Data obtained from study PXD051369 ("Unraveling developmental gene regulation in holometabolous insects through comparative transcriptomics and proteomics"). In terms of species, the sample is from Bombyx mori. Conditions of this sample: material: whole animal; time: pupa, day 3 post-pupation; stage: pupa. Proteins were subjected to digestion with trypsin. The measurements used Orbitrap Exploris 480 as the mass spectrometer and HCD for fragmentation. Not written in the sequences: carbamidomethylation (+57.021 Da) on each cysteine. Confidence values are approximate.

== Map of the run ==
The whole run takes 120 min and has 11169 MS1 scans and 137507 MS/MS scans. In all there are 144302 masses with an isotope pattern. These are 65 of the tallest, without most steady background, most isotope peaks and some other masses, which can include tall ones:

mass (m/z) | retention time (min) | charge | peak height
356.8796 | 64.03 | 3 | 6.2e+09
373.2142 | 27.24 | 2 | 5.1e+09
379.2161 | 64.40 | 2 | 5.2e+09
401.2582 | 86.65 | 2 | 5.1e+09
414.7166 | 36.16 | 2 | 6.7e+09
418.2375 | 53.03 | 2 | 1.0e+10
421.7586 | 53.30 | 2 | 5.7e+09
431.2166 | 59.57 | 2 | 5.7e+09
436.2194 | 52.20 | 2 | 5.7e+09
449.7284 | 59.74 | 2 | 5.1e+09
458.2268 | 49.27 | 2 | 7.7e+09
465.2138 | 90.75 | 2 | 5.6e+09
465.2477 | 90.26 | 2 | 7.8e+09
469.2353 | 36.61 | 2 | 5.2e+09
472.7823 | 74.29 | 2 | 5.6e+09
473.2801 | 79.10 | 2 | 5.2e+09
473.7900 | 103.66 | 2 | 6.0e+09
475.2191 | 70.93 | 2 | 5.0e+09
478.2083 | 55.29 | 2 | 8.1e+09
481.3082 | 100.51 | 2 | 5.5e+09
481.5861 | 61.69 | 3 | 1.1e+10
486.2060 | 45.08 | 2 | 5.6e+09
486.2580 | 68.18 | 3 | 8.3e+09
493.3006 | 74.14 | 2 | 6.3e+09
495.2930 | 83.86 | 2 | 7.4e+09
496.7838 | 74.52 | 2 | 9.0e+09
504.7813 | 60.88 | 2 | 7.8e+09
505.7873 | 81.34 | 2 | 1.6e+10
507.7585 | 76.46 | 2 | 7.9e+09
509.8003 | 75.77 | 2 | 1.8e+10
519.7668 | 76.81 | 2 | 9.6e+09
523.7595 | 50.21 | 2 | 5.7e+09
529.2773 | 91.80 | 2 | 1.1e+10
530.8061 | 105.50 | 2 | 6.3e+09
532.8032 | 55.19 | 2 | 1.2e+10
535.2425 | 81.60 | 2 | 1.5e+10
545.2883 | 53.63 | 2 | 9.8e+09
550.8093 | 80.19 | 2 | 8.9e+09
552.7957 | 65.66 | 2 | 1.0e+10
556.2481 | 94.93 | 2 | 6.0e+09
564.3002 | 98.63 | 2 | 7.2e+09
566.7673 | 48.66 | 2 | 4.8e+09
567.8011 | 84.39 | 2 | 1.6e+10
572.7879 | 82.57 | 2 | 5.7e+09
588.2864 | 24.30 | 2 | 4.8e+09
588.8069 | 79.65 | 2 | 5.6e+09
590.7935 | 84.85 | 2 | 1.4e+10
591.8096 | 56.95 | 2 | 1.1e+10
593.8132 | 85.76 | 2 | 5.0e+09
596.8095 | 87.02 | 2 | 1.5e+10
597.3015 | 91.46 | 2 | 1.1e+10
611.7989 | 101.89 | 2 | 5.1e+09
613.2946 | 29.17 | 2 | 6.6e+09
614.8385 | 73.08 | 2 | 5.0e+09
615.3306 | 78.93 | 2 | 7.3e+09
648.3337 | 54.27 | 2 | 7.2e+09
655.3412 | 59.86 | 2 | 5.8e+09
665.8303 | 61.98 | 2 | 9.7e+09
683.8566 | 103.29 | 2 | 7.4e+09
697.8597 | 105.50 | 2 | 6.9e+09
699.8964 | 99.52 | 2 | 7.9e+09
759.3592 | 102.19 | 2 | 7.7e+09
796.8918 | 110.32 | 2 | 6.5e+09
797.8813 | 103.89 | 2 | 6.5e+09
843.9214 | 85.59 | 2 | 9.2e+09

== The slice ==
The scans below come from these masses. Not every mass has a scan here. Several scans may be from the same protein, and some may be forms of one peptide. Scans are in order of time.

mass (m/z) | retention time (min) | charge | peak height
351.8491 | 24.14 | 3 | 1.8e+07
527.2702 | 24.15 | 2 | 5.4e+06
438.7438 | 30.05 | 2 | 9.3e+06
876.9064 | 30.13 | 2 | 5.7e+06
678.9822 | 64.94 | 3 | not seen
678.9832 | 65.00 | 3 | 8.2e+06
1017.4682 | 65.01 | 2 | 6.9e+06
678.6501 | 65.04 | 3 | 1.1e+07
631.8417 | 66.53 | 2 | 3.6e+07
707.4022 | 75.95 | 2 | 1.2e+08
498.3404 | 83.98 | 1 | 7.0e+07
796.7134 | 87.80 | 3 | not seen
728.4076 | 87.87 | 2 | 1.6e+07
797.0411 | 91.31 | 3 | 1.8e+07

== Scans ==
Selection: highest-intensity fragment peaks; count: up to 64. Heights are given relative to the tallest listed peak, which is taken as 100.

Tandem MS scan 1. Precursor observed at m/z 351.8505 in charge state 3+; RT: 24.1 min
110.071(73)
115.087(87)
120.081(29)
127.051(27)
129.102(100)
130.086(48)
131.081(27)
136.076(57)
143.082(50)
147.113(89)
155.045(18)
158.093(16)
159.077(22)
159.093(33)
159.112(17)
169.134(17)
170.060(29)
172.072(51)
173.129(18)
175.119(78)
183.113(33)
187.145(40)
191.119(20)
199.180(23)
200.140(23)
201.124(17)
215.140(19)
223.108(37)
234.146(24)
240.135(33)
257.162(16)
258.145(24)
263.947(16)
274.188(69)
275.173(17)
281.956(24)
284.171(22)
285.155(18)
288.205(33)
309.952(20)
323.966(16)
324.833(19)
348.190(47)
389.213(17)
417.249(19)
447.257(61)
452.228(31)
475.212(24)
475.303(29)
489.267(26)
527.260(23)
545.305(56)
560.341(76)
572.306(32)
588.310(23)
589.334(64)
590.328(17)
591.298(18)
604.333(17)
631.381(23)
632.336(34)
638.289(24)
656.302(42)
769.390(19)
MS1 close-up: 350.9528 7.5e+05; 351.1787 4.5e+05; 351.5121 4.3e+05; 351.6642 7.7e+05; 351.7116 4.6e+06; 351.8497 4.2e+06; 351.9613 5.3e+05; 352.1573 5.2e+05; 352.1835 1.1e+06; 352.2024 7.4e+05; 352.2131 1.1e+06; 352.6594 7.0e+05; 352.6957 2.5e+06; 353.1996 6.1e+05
First choice: IGNIENEHK 0.99
Source protein: Uncharacterized protein (A0A8R2M5H8)
Matched peaks:
147.113: y1
284.171: y2
527.260: y4
656.302: y5
769.390: y6
285.155: b3
129.102: y1-18
130.086: y1-17
638.289: y5-18
257.162: a3
110.071: imm(H)

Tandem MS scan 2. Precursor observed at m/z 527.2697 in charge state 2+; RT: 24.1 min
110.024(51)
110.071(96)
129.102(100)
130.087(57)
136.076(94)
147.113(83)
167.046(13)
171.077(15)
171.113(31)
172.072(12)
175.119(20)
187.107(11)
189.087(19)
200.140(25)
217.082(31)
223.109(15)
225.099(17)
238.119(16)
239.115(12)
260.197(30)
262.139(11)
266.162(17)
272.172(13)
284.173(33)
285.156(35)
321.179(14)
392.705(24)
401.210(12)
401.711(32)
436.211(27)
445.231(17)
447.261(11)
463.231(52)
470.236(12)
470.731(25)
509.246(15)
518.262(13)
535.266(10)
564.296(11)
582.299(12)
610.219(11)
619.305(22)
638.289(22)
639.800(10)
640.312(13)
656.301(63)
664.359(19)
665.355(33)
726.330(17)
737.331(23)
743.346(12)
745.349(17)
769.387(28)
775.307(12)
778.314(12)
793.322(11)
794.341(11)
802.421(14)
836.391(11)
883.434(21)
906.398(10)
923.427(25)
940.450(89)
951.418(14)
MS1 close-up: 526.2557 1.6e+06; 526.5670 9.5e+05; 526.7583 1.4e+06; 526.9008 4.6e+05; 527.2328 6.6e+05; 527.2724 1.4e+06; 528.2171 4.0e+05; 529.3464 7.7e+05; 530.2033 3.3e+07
The same neutral mass as scan 1, in a different charge state and at about the same time. The peaks in common include scan 1's b3, y1, y2, y5 and y6.
First choice: IGNIENEHK 0.99
Source protein: Uncharacterized protein (A0A8R2M5H8)
Matched peaks:
147.113: y1
284.173: y2
656.301: y5
769.387: y6
883.434: y7
940.450: y8
470.731: y8^2
171.113: b2
285.156: b3
129.102: y1-18
130.087: y1-17
266.162: y2-18
509.246: y4-18
638.289: y5-18
923.427: y8-17
518.262: p-18^2
110.071: imm(H)

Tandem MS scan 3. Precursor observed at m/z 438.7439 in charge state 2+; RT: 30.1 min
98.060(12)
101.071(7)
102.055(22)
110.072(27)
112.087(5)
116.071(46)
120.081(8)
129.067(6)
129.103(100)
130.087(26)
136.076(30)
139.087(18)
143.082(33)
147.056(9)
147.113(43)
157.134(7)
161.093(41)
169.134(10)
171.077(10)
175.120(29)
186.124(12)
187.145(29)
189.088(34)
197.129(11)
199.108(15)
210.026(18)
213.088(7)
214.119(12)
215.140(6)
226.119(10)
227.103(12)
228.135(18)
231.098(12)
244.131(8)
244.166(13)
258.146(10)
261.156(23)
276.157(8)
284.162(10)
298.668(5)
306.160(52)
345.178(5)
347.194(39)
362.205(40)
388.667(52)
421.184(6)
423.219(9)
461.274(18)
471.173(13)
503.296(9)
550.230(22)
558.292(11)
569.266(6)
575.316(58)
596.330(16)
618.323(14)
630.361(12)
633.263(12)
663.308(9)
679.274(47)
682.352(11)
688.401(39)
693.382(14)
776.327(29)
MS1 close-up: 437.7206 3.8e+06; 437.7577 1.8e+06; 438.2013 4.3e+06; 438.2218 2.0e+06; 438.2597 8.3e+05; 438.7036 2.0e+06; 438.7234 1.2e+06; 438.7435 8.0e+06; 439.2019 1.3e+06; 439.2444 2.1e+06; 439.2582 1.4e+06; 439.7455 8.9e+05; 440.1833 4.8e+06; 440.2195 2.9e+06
First choice: STINVTNK 0.99
Source protein: Uncharacterized protein (A0A8R2M5H8)
Matched peaks:
147.113: y1
261.156: y2
362.205: y3
461.274: y4
575.316: y5
688.401: y6
189.088: b2
129.103: y1-18
130.087: y1-17
244.131: y2-17
345.178: y3-17
558.292: y5-17
171.077: b2-18
284.162: b3-18
161.093: a2

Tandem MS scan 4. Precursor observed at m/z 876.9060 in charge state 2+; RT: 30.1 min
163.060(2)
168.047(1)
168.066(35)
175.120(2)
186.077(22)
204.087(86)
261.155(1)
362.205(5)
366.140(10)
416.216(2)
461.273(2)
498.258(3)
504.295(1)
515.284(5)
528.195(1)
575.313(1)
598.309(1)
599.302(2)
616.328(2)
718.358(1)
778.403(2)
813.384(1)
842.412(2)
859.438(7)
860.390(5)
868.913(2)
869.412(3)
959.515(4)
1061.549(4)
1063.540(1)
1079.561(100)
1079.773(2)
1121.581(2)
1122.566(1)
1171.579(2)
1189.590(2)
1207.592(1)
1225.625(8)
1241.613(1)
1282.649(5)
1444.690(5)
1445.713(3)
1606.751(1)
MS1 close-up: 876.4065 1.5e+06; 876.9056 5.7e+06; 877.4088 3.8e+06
First choice: STIN[+876.3223]VTNK 0.90
Source protein: Uncharacterized protein (A0A8R2M5H8)
Matched peaks:
261.155: y2
362.205: y3
461.273: y4
575.313: y5
416.216: b4
515.284: b5
616.328: b6
498.258: b5-17
599.302: b6-17
168.066: HexNAc-2H2O oxonium
186.077: HexNAc-H2O oxonium
204.087: HexNAc oxonium
366.140: HexHexNAc oxonium
528.195: Hex2HexNAc oxonium
1079.561: Y1
1225.625: Y1+Fuc
1282.649: Y2
1444.690: Y3
1606.751: Y4

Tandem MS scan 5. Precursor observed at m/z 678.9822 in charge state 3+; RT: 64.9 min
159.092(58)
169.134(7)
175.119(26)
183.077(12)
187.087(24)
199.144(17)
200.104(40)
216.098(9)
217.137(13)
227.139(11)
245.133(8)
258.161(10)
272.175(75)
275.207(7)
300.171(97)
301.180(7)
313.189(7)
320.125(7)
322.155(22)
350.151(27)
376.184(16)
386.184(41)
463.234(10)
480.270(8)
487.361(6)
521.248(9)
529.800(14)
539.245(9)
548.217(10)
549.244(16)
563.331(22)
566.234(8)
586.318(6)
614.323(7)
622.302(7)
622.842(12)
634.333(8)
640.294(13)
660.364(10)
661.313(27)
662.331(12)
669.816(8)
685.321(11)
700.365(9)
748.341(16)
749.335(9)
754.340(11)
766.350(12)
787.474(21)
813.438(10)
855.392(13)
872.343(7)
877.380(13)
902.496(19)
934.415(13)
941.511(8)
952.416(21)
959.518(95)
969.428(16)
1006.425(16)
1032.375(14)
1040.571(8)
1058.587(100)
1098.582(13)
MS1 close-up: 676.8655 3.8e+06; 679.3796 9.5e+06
First choice: EANNHISWLNTNTYNDK isolated at M+1 0.98
Source protein: Uncharacterized protein (A0A8R2M5H8)
Matched peaks:
376.184: y3
539.245: y4
640.294: y5
754.340: y6
855.392: y7
969.428: y8
566.234: b5
766.350: b7
748.341: b13^2
183.077: b2-18
548.217: b5-18
661.313: b6-18
934.415: b8-18
159.092: imm(W)

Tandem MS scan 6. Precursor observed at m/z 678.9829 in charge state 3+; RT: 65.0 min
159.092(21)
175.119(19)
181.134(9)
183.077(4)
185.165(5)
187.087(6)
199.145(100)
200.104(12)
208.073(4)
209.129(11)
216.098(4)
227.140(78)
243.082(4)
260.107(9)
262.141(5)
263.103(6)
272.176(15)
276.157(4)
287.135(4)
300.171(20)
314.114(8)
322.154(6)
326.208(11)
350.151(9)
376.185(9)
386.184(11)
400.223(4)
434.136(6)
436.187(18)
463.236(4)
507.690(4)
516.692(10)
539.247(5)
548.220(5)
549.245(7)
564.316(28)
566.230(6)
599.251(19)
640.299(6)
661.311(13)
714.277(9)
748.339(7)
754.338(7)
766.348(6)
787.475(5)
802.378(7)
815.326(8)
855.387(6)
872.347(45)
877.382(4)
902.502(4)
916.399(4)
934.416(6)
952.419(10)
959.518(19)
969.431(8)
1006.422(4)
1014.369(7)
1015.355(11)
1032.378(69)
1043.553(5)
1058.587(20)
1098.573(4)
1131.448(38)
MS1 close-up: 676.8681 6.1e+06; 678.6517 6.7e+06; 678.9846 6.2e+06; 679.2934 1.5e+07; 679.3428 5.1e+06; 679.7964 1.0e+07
First choice: EANNHISWLNTNTYNDK isolated at M+1 0.98
Source protein: Uncharacterized protein (A0A8R2M5H8)
Matched peaks:
262.141: y2
376.185: y3
539.247: y4
640.299: y5
754.338: y6
855.387: y7
969.431: y8
566.230: b5
766.348: b7
952.419: b8
748.339: b13^2
183.077: b2-18
548.220: b5-18
661.311: b6-18
934.416: b8-18
287.135: a3
159.092: imm(W)

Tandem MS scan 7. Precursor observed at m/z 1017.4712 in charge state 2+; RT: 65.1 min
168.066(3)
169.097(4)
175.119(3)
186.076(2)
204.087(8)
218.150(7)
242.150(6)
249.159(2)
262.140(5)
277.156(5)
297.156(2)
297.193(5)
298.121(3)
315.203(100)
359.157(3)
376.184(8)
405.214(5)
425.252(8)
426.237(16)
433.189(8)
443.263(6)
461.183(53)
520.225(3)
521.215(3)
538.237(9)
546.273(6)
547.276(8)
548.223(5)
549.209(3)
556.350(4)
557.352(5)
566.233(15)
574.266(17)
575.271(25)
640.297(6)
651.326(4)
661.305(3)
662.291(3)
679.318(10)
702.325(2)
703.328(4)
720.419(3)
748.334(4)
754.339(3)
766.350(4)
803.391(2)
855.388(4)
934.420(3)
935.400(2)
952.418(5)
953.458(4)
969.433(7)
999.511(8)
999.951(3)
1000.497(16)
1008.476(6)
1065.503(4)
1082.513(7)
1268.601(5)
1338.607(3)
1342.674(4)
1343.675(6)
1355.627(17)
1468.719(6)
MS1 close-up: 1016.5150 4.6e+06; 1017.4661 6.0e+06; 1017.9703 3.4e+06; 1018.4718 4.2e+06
First choice: EANNHISWLNTNTYNDK 0.99
Source protein: Uncharacterized protein (A0A8R2M5H8)
Matched peaks:
262.140: y2
376.184: y3
640.297: y5
754.339: y6
855.388: y7
969.433: y8
1082.513: y9
1268.601: y10
1355.627: y11
1468.719: y12
803.391: y13^2
566.233: b5
679.318: b6
766.350: b7
359.157: y3-17
1338.607: y11-17
548.223: b5-18
549.209: b5-17
661.305: b6-18
662.291: b6-17
748.334: b7-18
934.420: b8-18
935.400: b8-17
538.237: a5
651.326: a6
1008.476: p-18^2

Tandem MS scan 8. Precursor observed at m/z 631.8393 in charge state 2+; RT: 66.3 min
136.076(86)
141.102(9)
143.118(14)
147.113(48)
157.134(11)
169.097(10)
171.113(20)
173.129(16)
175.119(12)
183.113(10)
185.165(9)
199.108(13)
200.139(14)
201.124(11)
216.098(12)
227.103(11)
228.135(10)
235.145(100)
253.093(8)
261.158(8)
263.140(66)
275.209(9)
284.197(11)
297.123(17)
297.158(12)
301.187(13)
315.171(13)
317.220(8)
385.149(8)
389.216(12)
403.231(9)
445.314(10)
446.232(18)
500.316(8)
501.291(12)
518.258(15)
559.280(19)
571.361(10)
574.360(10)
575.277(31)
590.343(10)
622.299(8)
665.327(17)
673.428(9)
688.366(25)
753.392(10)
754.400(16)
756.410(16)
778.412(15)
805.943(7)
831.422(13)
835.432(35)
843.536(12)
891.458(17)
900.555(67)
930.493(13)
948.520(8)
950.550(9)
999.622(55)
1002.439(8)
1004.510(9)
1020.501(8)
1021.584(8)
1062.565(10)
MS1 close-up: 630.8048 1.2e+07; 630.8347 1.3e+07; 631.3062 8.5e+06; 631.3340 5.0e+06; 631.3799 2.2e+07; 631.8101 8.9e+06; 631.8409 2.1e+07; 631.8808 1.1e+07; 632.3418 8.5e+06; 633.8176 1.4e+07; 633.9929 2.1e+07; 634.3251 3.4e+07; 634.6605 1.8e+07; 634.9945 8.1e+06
First choice: VTNLFIGENQK 0.99
Source protein: Uncharacterized protein (A0A8R2M5H8)
Matched peaks:
147.113: y1
389.216: y3
518.258: y4
575.277: y5
688.366: y6
835.432: y7
948.520: y8
1062.565: y9
201.124: b2
315.171: b3
183.113: b2-18
297.158: b3-18
173.129: a2

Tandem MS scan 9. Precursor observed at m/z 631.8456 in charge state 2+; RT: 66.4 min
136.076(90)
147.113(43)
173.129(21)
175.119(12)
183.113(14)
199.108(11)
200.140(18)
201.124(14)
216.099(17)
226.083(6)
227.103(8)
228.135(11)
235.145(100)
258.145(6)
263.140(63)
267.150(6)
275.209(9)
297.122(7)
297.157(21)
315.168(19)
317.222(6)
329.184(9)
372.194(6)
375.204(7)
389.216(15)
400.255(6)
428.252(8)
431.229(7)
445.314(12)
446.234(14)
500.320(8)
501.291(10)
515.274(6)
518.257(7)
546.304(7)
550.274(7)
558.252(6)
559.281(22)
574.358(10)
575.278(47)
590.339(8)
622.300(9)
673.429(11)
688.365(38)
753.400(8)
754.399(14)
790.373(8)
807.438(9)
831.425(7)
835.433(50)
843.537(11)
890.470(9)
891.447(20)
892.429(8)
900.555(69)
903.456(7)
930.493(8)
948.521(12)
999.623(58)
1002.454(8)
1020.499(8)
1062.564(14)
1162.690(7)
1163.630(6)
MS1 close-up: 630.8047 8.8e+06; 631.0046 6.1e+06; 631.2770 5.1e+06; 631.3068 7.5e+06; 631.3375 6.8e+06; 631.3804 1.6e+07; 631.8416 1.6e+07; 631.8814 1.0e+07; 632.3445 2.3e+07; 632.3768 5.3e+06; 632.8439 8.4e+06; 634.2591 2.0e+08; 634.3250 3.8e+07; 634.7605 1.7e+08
The same precursor as scan 8 and at about the same time. Recurring here: scan 8's y1, y3, y4, y5, y6, y7, y8 and y9.
First choice: VTNLFIGENQK 0.90
Source protein: Uncharacterized protein (A0A8R2M5H8)
Matched peaks:
147.113: y1
389.216: y3
518.257: y4
575.278: y5
688.365: y6
835.433: y7
948.521: y8
1062.564: y9
201.124: b2
315.168: b3
428.252: b4
258.145: y2-17
558.252: y5-17
183.113: b2-18
297.157: b3-18
173.129: a2
400.255: a4
329.184: TNL internal
375.204: NLF internal

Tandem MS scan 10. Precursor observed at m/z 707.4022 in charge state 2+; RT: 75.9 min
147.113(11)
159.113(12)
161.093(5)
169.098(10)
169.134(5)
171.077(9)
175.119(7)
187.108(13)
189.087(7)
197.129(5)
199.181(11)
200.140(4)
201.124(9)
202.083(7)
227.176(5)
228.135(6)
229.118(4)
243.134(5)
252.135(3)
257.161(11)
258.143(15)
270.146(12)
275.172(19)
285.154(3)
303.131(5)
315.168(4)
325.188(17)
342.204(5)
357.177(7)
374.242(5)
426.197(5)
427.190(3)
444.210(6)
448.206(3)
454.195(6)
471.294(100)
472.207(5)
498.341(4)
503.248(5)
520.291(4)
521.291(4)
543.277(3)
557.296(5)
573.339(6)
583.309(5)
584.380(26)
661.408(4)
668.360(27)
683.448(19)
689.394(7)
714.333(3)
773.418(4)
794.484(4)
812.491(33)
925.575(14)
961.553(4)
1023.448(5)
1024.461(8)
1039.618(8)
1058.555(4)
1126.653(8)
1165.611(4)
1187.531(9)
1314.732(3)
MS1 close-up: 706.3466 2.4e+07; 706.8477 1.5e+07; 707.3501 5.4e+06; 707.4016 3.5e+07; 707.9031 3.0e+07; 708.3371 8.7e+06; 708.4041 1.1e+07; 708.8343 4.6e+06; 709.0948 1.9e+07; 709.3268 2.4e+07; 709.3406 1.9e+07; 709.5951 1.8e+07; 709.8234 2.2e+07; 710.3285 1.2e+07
First choice: VSTSNLEVLPVQK 0.99
Source protein: Uncharacterized protein (A0A8R2M5H8)
Matched peaks:
147.113: y1
275.172: y2
374.242: y3
471.294: y4
584.380: y5
683.448: y6
812.491: y7
925.575: y8
1039.618: y9
1126.653: y10
1314.732: y12
187.108: b2
257.161: y2-18
258.143: y2-17
794.484: y7-18
169.098: b2-18
270.146: b3-18
357.177: b4-18
472.207: b5-17
714.333: b7-17
159.113: a2
161.093: ST-28 internal
169.134: PV-28 internal
171.077: ST-18 internal
189.087: ST internal
197.129: PV internal
200.140: NL-28 internal
201.124: EV-28 internal
202.083: SN internal
228.135: NL internal
229.118: EV internal
243.134: LE internal
303.131: TSN internal
315.168: SNL internal
325.188: PVQ internal
342.204: LEV internal
444.210: SNLE internal

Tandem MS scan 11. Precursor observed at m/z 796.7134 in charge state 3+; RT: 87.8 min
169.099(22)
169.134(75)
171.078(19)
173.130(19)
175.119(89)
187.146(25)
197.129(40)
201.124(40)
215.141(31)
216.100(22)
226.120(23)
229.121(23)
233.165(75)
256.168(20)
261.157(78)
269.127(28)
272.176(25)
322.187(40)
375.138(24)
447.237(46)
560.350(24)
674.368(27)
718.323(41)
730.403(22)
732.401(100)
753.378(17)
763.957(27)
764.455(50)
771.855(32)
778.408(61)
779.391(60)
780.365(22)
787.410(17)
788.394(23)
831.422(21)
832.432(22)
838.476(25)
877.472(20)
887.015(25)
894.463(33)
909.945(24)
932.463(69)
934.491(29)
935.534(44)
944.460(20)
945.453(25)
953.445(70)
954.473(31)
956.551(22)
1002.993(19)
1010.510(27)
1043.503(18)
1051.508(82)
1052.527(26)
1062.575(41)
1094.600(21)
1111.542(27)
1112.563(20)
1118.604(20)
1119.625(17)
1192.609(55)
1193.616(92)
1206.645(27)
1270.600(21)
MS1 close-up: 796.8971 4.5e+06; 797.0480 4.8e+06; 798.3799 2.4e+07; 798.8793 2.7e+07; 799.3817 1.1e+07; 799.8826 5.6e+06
First choice: ASQPVSGSDSEHTNGLFNLWNK 0.90
Source protein: Uncharacterized protein (A0A8R2M5H8)
Matched peaks:
261.157: y2
447.237: y3
674.368: y5
1206.645: y10
953.445: y17^2
1002.993: y18^2
1051.508: y19^2
269.127: b3-18

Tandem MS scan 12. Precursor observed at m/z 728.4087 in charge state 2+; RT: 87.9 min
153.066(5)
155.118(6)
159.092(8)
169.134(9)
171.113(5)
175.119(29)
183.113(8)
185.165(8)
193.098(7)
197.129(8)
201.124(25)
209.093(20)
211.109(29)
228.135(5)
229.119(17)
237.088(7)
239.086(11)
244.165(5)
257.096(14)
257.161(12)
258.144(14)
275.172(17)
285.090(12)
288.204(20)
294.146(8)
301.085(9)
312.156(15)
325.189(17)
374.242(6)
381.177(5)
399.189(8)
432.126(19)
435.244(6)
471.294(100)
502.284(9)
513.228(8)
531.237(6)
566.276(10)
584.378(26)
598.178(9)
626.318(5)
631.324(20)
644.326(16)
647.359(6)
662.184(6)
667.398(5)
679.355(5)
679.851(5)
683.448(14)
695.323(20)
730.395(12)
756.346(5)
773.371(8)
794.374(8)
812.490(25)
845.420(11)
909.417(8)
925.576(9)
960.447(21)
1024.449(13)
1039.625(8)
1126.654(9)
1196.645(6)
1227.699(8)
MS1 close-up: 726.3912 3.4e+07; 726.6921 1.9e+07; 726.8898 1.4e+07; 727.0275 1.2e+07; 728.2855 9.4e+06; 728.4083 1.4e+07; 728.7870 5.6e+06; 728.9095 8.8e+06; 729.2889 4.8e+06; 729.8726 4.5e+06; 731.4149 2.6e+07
Compared with scan 10, this peptide measures about 42.01 Da heavier. Shared peaks include scan 10's y3, y4, y5, y6, y7, y8, y9 and y10. Shifted by that mass: scan 10's b2 to 229.119.
First choice: [+42.0106]-VSTSNLEVLPVQK 0.85 / another sequence or form 0.15
Source protein: Uncharacterized protein (A0A8R2M5H8)
Matched peaks:
275.172: y2
374.242: y3
471.294: y4
584.378: y5
683.448: y6
812.490: y7
925.576: y8
1039.625: y9
1126.654: y10
1227.699: y11
229.119: b2
531.237: b5
644.326: b6
773.371: b7
257.161: y2-18
258.144: y2-17
211.109: b2-18
312.156: b3-18
399.189: b4-18
513.228: b5-18
626.318: b6-18
756.346: b7-17
201.124: a2
169.134: PV-28 internal
197.129: PV internal
228.135: NL internal
325.189: PVQ internal

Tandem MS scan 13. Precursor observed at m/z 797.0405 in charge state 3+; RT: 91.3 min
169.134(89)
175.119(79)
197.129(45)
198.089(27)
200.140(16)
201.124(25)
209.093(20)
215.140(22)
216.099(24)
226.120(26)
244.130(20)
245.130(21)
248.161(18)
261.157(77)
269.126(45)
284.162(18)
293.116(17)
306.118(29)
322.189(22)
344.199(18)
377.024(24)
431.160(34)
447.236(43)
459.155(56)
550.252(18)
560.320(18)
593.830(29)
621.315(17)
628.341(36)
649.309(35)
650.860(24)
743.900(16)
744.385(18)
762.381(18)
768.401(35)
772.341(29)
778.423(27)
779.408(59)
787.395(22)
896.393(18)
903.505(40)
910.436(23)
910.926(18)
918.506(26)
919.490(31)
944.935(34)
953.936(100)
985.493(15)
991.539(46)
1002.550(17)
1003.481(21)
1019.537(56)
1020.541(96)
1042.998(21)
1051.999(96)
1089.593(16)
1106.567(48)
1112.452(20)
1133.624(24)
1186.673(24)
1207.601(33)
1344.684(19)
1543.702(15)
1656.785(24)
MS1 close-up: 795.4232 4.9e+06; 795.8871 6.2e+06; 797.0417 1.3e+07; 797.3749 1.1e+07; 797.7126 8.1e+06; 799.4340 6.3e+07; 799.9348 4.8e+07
Compared with scan 11, this peptide measures about 0.98 Da heavier. Shared peaks include scan 11's y2 and y3. Moved by the same mass, divided by the ion's charge: scan 11's y17^2 to 953.936, y19^2 to 1051.999.
First choice: ASQPVSGSDSEHTN[+0.9840]GLFNLWNK 0.90
Source protein: Uncharacterized protein (A0A8R2M5H8)
Matched peaks:
261.157: y2
447.236: y3
560.320: y4
991.539: y8
1106.567: y9
1344.684: y11
953.936: y17^2
1051.999: y19^2
244.130: y2-17
944.935: y17-18^2
1042.998: y19-18^2
269.126: b3-18
284.162: PVS internal

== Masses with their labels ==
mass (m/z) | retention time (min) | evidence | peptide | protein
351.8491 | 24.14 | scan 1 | IGNIENEHK | Uncharacterized protein (A0A8R2M5H8)
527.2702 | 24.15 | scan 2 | IGNIENEHK | Uncharacterized protein (A0A8R2M5H8)
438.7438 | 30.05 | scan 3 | STINVTNK | Uncharacterized protein (A0A8R2M5H8)
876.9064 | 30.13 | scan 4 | STIN[+876.3223]VTNK | Uncharacterized protein (A0A8R2M5H8)
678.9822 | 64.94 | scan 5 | EANNHISWLNTNTYNDK isolated at M+1 | Uncharacterized protein (A0A8R2M5H8)
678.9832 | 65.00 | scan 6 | EANNHISWLNTNTYNDK isolated at M+1 | Uncharacterized protein (A0A8R2M5H8)
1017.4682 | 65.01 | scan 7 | EANNHISWLNTNTYNDK | Uncharacterized protein (A0A8R2M5H8)
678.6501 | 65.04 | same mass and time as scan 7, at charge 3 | EANNHISWLNTNTYNDK | Uncharacterized protein (A0A8R2M5H8)
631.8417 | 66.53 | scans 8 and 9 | VTNLFIGENQK | Uncharacterized protein (A0A8R2M5H8)
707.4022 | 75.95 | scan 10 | VSTSNLEVLPVQK | Uncharacterized protein (A0A8R2M5H8)
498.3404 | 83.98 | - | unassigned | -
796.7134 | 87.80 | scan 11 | ASQPVSGSDSEHTNGLFNLWNK | Uncharacterized protein (A0A8R2M5H8)
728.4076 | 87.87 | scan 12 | [+42.0106]-VSTSNLEVLPVQK | Uncharacterized protein (A0A8R2M5H8)
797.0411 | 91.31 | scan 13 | ASQPVSGSDSEHTN[+0.9840]GLFNLWNK | Uncharacterized protein (A0A8R2M5H8)

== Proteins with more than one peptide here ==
- Scans 1, 2, 3, 4, 5, 6, 7, 8, 9, 10, 11, 12 and 13: 6 peptides of Uncharacterized protein (A0A8R2M5H8). These scans cover residues 755-793, 924-931, 943-953 and 1058-1079 of its 1151 residues.